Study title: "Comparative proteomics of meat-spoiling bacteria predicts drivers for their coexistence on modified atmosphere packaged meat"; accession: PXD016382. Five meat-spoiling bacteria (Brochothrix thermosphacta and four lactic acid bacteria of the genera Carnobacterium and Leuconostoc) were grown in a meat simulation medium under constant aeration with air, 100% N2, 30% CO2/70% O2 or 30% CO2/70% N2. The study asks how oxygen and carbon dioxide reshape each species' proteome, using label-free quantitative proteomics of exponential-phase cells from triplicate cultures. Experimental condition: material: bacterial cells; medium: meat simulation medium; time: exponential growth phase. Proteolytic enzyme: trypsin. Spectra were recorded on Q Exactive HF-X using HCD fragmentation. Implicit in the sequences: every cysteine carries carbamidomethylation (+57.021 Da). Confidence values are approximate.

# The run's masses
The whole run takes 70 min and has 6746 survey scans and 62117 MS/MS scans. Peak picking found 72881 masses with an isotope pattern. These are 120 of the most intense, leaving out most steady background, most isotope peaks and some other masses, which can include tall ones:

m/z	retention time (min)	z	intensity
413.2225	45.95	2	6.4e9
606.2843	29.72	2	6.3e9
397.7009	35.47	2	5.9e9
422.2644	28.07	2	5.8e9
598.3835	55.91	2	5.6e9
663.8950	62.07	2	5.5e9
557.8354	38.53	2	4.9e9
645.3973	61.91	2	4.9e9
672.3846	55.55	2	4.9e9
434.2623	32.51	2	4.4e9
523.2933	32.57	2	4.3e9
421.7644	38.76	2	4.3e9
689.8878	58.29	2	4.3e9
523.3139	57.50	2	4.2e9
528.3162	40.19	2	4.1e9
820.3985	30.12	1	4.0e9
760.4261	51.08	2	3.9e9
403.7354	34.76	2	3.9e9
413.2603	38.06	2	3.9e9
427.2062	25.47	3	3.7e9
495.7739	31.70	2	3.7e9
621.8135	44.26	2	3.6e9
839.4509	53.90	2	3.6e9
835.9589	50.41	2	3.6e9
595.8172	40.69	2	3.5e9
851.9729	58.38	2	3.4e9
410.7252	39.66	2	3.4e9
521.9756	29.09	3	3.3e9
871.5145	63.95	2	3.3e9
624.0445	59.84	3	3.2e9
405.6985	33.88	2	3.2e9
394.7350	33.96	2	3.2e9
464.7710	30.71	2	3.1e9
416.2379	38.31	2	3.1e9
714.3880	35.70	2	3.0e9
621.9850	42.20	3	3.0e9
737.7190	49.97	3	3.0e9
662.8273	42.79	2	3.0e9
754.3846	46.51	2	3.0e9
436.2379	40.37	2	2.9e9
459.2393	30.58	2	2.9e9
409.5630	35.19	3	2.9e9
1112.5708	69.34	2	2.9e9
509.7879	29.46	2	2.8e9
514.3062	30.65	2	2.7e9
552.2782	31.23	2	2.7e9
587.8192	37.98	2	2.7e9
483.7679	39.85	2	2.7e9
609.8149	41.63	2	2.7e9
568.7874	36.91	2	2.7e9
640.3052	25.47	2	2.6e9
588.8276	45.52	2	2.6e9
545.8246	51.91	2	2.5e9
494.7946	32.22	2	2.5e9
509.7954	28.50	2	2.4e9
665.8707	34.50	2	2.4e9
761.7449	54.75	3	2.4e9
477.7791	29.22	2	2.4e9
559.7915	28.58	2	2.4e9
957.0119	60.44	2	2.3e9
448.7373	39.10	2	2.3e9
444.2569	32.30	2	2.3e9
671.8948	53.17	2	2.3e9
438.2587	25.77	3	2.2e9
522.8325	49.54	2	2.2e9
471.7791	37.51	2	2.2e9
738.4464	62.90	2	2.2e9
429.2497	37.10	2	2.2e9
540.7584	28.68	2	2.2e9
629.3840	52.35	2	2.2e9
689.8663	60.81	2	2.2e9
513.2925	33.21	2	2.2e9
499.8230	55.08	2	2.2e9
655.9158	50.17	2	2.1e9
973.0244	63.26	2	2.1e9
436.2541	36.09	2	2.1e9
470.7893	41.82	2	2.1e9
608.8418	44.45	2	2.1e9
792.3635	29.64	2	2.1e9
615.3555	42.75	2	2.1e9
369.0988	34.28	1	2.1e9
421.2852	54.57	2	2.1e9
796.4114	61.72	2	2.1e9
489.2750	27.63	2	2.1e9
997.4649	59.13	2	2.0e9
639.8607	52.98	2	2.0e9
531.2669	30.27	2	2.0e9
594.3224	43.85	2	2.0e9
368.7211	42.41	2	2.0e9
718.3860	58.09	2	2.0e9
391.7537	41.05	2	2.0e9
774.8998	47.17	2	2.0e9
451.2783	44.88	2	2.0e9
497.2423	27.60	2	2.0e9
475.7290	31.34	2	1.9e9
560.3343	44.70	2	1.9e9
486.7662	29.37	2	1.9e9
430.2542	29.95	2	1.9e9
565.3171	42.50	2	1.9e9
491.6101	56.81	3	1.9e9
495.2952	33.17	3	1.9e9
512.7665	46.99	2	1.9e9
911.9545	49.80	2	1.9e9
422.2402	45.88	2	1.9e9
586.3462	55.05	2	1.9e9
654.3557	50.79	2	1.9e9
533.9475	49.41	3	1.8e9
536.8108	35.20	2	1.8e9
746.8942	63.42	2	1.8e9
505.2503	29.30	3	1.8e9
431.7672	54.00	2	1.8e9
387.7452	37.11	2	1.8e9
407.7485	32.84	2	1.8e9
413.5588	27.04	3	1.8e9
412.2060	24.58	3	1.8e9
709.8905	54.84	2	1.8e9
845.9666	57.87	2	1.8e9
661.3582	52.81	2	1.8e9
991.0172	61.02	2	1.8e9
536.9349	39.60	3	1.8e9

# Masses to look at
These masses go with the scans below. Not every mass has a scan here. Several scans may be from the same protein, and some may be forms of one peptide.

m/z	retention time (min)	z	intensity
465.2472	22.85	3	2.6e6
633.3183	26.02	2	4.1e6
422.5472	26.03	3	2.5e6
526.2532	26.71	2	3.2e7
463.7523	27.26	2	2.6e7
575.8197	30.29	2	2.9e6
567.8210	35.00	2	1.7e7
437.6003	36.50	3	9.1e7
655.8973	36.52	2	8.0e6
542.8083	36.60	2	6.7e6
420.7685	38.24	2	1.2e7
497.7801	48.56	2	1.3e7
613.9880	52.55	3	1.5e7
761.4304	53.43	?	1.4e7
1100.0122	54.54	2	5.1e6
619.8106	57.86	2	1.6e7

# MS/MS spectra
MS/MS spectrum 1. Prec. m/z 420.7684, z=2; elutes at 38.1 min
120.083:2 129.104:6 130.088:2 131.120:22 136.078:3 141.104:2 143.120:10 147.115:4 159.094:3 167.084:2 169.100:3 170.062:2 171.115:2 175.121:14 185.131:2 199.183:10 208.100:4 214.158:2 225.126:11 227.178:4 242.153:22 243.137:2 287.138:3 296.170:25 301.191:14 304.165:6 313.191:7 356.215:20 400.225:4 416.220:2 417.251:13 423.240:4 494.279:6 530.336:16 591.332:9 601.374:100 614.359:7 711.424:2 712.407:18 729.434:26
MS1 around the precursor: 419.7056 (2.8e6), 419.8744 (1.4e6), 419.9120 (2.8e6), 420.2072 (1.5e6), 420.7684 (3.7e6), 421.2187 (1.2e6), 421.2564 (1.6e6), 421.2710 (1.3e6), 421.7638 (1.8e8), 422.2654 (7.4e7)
Best match: IIVVDPGK
Est. probability: 0.90
From: Actin-like protein N-terminal domain-containing protein (CKN69_04930, A0A2R8A3S3)
Assigned peaks: {"147.115": "y1", "301.191": "y3", "416.220": "y4", "614.359": "y6", "227.178": "b2", "129.104": "y1-H2O", "130.088": "y1-NH3", "199.183": "a2"}

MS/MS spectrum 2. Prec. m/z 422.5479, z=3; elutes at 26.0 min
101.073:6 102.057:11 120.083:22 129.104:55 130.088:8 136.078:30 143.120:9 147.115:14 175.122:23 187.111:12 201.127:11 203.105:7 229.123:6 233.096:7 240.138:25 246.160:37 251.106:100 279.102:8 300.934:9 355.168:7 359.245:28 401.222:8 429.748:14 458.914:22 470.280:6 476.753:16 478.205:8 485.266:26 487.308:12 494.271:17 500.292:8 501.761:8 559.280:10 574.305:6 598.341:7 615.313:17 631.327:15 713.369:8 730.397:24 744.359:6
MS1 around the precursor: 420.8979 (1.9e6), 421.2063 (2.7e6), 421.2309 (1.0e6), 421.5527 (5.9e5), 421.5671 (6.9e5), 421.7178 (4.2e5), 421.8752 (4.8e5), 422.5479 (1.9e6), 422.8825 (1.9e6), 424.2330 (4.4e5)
Best match: DYEKDQQIAR
Est. probability: 0.99
From: Oxidoreductase (CKN69_08135, A0A7Z8CZ68)
Assigned peaks: {"175.122": "y1", "246.160": "y2", "359.245": "y3", "487.308": "y4", "730.397": "y6", "429.748": "y7++", "494.271": "y8++", "279.102": "b2", "470.280": "y4-NH3", "598.341": "y5-NH3", "713.369": "y6-NH3", "485.266": "y8-H2O++", "251.106": "a2", "101.073": "Imm-Q", "102.057": "Imm-E", "136.078": "Imm-Y"}

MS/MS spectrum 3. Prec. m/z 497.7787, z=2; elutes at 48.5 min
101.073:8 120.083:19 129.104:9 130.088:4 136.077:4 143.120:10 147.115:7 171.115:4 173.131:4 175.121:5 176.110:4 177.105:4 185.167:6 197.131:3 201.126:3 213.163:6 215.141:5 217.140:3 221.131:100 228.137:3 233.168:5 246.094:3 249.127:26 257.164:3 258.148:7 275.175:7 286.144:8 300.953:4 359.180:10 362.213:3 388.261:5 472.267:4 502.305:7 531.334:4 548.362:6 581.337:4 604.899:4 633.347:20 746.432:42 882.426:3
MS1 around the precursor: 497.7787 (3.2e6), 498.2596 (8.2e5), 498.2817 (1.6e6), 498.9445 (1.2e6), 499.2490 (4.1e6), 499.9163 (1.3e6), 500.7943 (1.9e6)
Best match: TFLMNLQK
Est. probability: 0.99
From: Oxidoreductase (CKN69_08135, A0A7Z8CZ68)
Assigned peaks: {"147.115": "y1", "275.175": "y2", "388.261": "y3", "502.305": "y4", "633.347": "y5", "746.432": "y6", "249.127": "b2", "362.213": "b3", "129.104": "y1-H2O", "130.088": "y1-NH3", "257.164": "y2-H2O", "258.148": "y2-NH3", "221.131": "a2", "228.137": "NL internal", "246.094": "MN internal", "359.180": "LMN internal", "472.267": "LMNL internal", "101.073": "Imm-Q", "120.083": "Imm-F"}

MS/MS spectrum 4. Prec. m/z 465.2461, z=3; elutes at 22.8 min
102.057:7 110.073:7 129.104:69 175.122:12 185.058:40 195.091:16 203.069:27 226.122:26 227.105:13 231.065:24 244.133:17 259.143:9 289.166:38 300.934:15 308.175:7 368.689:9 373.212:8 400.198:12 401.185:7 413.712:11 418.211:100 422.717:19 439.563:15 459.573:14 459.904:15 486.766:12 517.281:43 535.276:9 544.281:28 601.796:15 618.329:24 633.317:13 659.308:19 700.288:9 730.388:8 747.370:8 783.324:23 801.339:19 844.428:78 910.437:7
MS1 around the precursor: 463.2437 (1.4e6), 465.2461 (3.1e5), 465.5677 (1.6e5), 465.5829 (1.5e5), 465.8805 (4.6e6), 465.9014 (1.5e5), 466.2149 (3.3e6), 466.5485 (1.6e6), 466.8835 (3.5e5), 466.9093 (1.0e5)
Best match: KDYEKDQQIAR
Est. probability: 0.90
From: Oxidoreductase (CKN69_08135, A0A7Z8CZ68)
Assigned peaks: {"175.122": "y1", "730.388": "y6", "633.317": "y10++", "244.133": "b2", "226.122": "b2-H2O", "227.105": "b2-NH3", "195.091": "b3-H2O++", "601.796": "b10-NH3++", "459.573": "p-NH3+++", "459.904": "p-NH3+++ iso1"}

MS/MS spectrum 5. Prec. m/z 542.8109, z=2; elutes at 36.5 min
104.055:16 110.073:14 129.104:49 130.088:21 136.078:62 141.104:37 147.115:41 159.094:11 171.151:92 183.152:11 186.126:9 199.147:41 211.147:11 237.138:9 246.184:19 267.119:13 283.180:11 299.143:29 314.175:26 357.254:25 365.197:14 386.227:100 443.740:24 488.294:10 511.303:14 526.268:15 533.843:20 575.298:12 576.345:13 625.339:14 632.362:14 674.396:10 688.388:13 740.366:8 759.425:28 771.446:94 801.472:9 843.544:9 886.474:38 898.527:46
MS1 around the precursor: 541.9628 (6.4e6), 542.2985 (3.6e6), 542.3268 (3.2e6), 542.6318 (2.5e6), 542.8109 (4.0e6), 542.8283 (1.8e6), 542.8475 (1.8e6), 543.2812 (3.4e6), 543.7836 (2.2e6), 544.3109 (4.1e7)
Best match: VVDPGKNEVK
Est. probability: 0.99
From: Actin-like protein N-terminal domain-containing protein (CKN69_04930, A0A2R8A3S3)
Assigned peaks: {"147.115": "y1", "246.184": "y2", "674.396": "y6", "771.446": "y7", "386.227": "y7++", "886.474": "y8", "443.740": "y8++", "199.147": "b2", "314.175": "b3", "129.104": "y1-H2O", "130.088": "y1-NH3", "171.151": "a2", "186.126": "GK internal", "283.180": "PGK internal", "526.268": "PGKNE internal", "625.339": "PGKNEV internal"}

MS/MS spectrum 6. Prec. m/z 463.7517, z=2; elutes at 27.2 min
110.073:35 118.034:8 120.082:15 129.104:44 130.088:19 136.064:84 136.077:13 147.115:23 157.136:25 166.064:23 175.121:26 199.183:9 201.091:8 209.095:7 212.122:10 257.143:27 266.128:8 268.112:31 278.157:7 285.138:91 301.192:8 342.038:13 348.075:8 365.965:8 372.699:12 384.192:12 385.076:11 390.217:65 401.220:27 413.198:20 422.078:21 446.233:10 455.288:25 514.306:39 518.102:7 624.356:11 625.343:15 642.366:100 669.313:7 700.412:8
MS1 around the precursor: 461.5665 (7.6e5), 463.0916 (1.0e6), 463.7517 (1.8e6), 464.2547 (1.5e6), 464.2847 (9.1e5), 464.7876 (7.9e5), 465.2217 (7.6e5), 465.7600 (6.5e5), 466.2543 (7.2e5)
Best match: FHQLPER
Est. probability: 0.99
From: Oxidoreductase (CKN69_08135, A0A7Z8CZ68)
Assigned peaks: {"175.121": "y1", "401.220": "y3", "514.306": "y4", "642.366": "y5", "390.217": "y6++", "285.138": "b2", "413.198": "b3", "384.192": "y3-NH3", "624.356": "y5-H2O", "625.343": "y5-NH3", "257.143": "a2", "266.128": "HQ internal", "110.073": "Imm-H", "120.082": "Imm-F"}

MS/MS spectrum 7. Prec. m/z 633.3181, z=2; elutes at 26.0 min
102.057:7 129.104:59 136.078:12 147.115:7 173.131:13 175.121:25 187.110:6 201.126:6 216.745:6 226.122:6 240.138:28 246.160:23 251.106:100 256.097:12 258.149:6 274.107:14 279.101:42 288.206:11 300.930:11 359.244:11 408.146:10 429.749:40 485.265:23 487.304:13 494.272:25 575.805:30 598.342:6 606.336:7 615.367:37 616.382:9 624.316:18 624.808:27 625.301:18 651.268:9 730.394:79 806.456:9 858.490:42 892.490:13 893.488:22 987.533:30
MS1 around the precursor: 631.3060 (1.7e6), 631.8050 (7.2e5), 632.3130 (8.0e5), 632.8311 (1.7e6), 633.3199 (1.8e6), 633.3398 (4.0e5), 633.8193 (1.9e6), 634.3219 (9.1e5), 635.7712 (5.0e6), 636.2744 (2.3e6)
Same neutral mass as scan 2, at another charge and at about the same time. The peaks in common include scan 2's b2, y1, y2, y3, y4, y6, y7++ and y8++.
Best match: DYEKDQQIAR
Est. probability: 0.99
From: Oxidoreductase (CKN69_08135, A0A7Z8CZ68)
Assigned peaks: {"175.121": "y1", "246.160": "y2", "359.244": "y3", "487.304": "y4", "615.367": "y5", "730.394": "y6", "858.490": "y7", "429.749": "y7++", "987.533": "y8", "494.272": "y8++", "575.805": "y9++", "279.101": "b2", "408.146": "b3", "651.268": "b5", "598.342": "y5-NH3", "485.265": "y8-H2O++", "251.106": "a2", "624.316": "p-H2O++", "624.808": "p-NH3++", "240.138": "EK-H2O internal", "258.149": "EK internal", "102.057": "Imm-E", "136.078": "Imm-Y"}

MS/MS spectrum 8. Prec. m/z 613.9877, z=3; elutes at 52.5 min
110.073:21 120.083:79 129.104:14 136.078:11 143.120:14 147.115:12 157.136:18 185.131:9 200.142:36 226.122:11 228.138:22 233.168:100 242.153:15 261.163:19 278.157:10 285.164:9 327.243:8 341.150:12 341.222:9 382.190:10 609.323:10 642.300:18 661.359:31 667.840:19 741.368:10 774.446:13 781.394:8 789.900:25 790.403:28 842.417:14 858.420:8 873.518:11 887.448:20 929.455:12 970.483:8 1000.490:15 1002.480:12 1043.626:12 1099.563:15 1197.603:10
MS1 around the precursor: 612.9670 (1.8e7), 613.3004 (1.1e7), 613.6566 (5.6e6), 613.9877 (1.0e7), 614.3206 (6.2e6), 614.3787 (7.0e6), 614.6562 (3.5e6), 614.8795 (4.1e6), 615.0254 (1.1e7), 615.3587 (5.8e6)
Best match: FIPFHNLQTVSNYMK at M+1
Est. probability: 0.99
From: Oxidoreductase (CKN69_08135, A0A7Z8CZ68)
Assigned peaks: {"147.115": "y1", "278.157": "y2", "642.300": "y5", "741.368": "y6", "842.417": "y7", "970.483": "y8", "1197.603": "y10", "667.840": "y11++", "789.900": "y13++", "261.163": "b2", "129.104": "y1-H2O", "233.168": "a2", "200.142": "NL-CO internal", "228.138": "NL internal", "242.153": "LQ internal", "382.190": "PFH internal", "609.323": "PFHNL internal", "110.073": "Imm-H", "120.083": "Imm-F", "136.078": "Imm-Y", "790.403": "y13++ iso1"}

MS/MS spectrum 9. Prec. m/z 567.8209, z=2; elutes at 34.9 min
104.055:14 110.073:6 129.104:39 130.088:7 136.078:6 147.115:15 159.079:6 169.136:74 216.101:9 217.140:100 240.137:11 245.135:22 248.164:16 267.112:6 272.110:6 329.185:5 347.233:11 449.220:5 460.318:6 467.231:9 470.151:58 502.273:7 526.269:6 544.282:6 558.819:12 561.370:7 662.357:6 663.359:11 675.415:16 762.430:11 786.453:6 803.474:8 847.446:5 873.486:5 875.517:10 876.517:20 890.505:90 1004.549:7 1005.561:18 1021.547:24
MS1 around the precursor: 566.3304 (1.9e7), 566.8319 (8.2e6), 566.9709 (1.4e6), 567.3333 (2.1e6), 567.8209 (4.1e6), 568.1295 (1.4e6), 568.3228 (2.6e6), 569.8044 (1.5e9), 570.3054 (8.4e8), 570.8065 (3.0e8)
Best match: IMSQNTLVTK
Est. probability: 0.99
From: Oxidoreductase (CKN69_08135, A0A7Z8CZ68)
Assigned peaks: {"147.115": "y1", "248.164": "y2", "347.233": "y3", "460.318": "y4", "561.370": "y5", "675.415": "y6", "803.474": "y7", "890.505": "y8", "1021.547": "y9", "245.135": "b2", "129.104": "y1-H2O", "130.088": "y1-NH3", "786.453": "y7-NH3", "873.486": "y8-NH3", "502.273": "y9-H2O++", "217.140": "a2", "558.819": "p-H2O++", "216.101": "SQ internal", "329.185": "NTL internal", "104.055": "Imm-M"}

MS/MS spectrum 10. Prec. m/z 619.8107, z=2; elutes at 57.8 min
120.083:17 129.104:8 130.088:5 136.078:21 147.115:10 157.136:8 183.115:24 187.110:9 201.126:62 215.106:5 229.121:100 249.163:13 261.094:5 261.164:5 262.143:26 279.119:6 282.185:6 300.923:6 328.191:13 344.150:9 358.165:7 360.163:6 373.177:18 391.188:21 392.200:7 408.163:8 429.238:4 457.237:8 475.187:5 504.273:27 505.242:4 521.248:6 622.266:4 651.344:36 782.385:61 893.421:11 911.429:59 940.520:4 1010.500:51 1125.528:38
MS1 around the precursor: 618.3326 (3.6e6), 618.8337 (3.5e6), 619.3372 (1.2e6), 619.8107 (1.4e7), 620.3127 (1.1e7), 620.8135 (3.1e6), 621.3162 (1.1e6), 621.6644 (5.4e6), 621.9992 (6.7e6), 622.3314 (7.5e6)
Best match: LDVEMFLEDK
Est. probability: 0.98
From: Oxidoreductase (CKN69_08135, A0A7Z8CZ68)
Assigned peaks: {"147.115": "y1", "262.143": "y2", "391.188": "y3", "504.273": "y4", "651.344": "y5", "782.385": "y6", "911.429": "y7", "1010.500": "y8", "1125.528": "y9", "229.121": "b2", "328.191": "b3", "457.237": "b4", "129.104": "y1-H2O", "130.088": "y1-NH3", "373.177": "y3-H2O", "893.421": "y7-H2O", "201.126": "a2", "429.238": "a4", "187.110": "DV-CO internal", "215.106": "DV internal", "261.094": "EM internal", "261.164": "FL internal", "279.119": "MF internal", "344.150": "DVE internal", "358.165": "LED internal", "360.163": "VEM internal", "408.163": "EMF internal", "521.248": "EMFL internal", "120.083": "Imm-F"}

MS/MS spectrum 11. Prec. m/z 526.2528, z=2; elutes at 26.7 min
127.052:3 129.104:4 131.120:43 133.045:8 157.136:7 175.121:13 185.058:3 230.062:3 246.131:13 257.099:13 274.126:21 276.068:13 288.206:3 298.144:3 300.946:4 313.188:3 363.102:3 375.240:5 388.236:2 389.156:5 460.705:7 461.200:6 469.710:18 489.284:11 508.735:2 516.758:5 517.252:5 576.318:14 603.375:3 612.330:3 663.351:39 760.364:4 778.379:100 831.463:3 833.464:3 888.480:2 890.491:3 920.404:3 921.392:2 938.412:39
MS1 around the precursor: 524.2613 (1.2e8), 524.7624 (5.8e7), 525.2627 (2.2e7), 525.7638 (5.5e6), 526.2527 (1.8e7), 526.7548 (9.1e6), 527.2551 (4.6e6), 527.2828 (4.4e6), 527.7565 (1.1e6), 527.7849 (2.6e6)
Best match: LCDSSNSIR
Est. probability: 0.99
From: Oxidoreductase (CKN69_08135, A0A7Z8CZ68)
Assigned peaks: {"175.121": "y1", "288.206": "y2", "375.240": "y3", "489.284": "y4", "576.318": "y5", "663.351": "y6", "778.379": "y7", "938.412": "y8", "469.710": "y8++", "274.126": "b2", "389.156": "b3", "760.364": "y7-H2O", "920.404": "y8-H2O", "921.392": "y8-NH3", "460.705": "y8-H2O++", "461.200": "y8-NH3++", "246.131": "a2", "517.252": "p-H2O++", "276.068": "CD internal", "363.102": "CDS internal", "133.045": "Imm-C(cam)"}

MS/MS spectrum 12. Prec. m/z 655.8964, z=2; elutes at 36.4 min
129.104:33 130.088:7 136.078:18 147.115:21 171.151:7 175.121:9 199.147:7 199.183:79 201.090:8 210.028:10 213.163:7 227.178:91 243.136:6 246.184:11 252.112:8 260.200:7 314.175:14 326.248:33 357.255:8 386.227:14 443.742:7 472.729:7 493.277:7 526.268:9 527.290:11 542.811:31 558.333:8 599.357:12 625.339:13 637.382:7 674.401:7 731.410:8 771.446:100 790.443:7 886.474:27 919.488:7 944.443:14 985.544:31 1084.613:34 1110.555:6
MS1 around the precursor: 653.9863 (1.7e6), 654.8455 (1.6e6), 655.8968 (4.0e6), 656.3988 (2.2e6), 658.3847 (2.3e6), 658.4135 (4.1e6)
Compared with scan 5, this peptide measures about 226.17 Da heavier. Shared peaks include that scan's y1, y2, y7, y7++, y8 and y8++.
Best match: IIVVDPGKNEVK
Est. probability: 0.99
From: Actin-like protein N-terminal domain-containing protein (CKN69_04930, A0A2R8A3S3)
Assigned peaks: {"147.115": "y1", "246.184": "y2", "771.446": "y7", "386.227": "y7++", "886.474": "y8", "443.742": "y8++", "985.544": "y9", "493.277": "y9++", "1084.613": "y10", "542.811": "y10++", "599.357": "y11++", "227.178": "b2", "326.248": "b3", "129.104": "y1-H2O", "130.088": "y1-NH3", "199.183": "a2", "171.151": "VV-CO internal", "199.147": "VV internal", "213.163": "IV internal", "314.175": "VVD internal", "526.268": "PGKNE internal", "625.339": "PGKNEV internal"}

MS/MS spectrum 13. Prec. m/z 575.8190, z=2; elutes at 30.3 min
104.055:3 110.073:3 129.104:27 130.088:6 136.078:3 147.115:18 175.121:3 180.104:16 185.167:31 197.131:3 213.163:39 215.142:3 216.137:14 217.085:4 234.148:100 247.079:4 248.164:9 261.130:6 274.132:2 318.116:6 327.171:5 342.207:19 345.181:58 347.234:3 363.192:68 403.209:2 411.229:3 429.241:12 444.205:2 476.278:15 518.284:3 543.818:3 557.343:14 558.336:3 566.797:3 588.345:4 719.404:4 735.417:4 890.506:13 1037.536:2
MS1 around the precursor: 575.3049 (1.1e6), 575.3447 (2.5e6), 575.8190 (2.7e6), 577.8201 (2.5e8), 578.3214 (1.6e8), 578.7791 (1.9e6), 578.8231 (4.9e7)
Compared with scan 9, the neutral mass is about 16.00 Da heavier. Recurring here: scan 9's y1, y2, y3 and y8. Shifted by that mass: that scan's b2 to 261.130, y9 to 1037.536.
Best match: IM[Oxidation]SQNTLVTK
Est. probability: 0.90
From: Oxidoreductase (CKN69_08135, A0A7Z8CZ68)
Assigned peaks: {"147.115": "y1", "248.164": "y2", "347.234": "y3", "890.506": "y8", "1037.536": "y9", "261.130": "b2", "129.104": "y1-H2O", "130.088": "y1-NH3", "197.131": "b2-CH4SO", "543.818": "p-CH4SO++", "104.055": "Imm-M"}

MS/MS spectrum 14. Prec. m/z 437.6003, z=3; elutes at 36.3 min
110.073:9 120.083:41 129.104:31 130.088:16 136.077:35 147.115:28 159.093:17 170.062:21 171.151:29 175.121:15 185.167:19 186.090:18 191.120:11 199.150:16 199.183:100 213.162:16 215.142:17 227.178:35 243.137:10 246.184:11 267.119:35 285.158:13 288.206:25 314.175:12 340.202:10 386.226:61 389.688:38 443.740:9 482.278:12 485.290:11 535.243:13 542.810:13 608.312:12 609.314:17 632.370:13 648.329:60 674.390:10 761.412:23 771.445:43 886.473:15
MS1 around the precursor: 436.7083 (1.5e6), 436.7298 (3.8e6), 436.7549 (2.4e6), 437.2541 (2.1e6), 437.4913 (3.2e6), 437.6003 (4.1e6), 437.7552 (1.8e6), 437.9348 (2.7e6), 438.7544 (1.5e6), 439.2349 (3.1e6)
Same neutral mass as scan 12, in a different charge state and at about the same time. The peaks in common include that scan's b2, y1, y2, y7, y7++, y8, y8++ and y10++.
Best match: IIVVDPGKNEVK
Est. probability: 0.99
From: Actin-like protein N-terminal domain-containing protein (CKN69_04930, A0A2R8A3S3)
Assigned peaks: {"147.115": "y1", "246.184": "y2", "674.390": "y6", "771.445": "y7", "386.226": "y7++", "886.473": "y8", "443.740": "y8++", "542.810": "y10++", "227.178": "b2", "129.104": "y1-H2O", "130.088": "y1-NH3", "199.183": "a2", "314.175": "VVD internal"}

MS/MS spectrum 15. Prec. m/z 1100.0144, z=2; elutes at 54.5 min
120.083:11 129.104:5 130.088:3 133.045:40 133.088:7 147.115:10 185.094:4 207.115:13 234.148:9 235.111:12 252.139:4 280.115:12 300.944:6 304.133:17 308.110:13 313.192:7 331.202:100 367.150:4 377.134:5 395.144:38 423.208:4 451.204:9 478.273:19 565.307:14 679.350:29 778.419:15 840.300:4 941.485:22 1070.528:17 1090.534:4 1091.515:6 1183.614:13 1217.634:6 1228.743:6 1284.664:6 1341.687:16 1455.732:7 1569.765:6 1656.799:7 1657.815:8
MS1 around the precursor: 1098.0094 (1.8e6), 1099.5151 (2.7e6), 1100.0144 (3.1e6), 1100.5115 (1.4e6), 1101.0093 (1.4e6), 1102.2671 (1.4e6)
Best match: SFCFSNNGTLEYVNSFPSK at M+1
Est. probability: 0.99
From: Actin-like protein N-terminal domain-containing protein (CKN69_04930, A0A2R8A3S3)
Assigned peaks: {"147.115": "y1", "234.148": "y2", "331.202": "y3", "478.273": "y4", "565.307": "y5", "679.350": "y6", "778.419": "y7", "941.485": "y8", "1070.528": "y9", "1183.614": "y10", "1284.664": "y11", "1341.687": "y12", "1455.732": "y13", "1569.765": "y14", "1656.799": "y15", "235.111": "b2", "395.144": "b3", "129.104": "y1-H2O", "130.088": "y1-NH3", "313.192": "y3-H2O", "377.134": "b3-H2O", "207.115": "a2", "367.150": "a3", "185.094": "PS internal", "280.115": "FC-CO internal", "308.110": "FC internal", "120.083": "Imm-F", "133.045": "Imm-C(cam)", "1657.815": "y15 iso1"}

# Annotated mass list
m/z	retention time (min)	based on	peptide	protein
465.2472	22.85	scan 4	KDYEKDQQIAR	Oxidoreductase (A0A7Z8CZ68)
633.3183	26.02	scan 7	DYEKDQQIAR	Oxidoreductase (A0A7Z8CZ68)
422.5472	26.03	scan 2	DYEKDQQIAR	Oxidoreductase (A0A7Z8CZ68)
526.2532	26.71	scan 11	LCDSSNSIR	Oxidoreductase (A0A7Z8CZ68)
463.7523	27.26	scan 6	FHQLPER	Oxidoreductase (A0A7Z8CZ68)
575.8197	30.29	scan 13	IM[Oxidation]SQNTLVTK	Oxidoreductase (A0A7Z8CZ68)
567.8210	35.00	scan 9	IMSQNTLVTK	Oxidoreductase (A0A7Z8CZ68)
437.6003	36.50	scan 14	IIVVDPGKNEVK	Actin-like protein N-terminal domain-containing protein (A0A2R8A3S3)
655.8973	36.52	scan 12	IIVVDPGKNEVK	Actin-like protein N-terminal domain-containing protein (A0A2R8A3S3)
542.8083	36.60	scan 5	VVDPGKNEVK	Actin-like protein N-terminal domain-containing protein (A0A2R8A3S3)
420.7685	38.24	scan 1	IIVVDPGK	Actin-like protein N-terminal domain-containing protein (A0A2R8A3S3)
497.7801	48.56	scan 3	TFLMNLQK	Oxidoreductase (A0A7Z8CZ68)
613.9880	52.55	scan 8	FIPFHNLQTVSNYMK at M+1	Oxidoreductase (A0A7Z8CZ68)
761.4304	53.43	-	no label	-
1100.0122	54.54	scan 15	SFCFSNNGTLEYVNSFPSK at M+1	Actin-like protein N-terminal domain-containing protein (A0A2R8A3S3)
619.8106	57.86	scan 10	LDVEMFLEDK	Oxidoreductase (A0A7Z8CZ68)

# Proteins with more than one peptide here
- Scans 1, 5, 12, 14 and 15: 4 peptides of Actin-like protein N-terminal domain-containing protein (CKN69_04930, A0A2R8A3S3). These scans cover residues 3-33 of its 381 residues.
- Scans 2, 3, 4, 6, 7, 8, 9, 10, 11 and 13: 8 peptides of Oxidoreductase (CKN69_08135, A0A7Z8CZ68). These scans cover residues 55-76, 108-115, 138-147, 154-164, 201-209 and 215-224 of its 235 residues.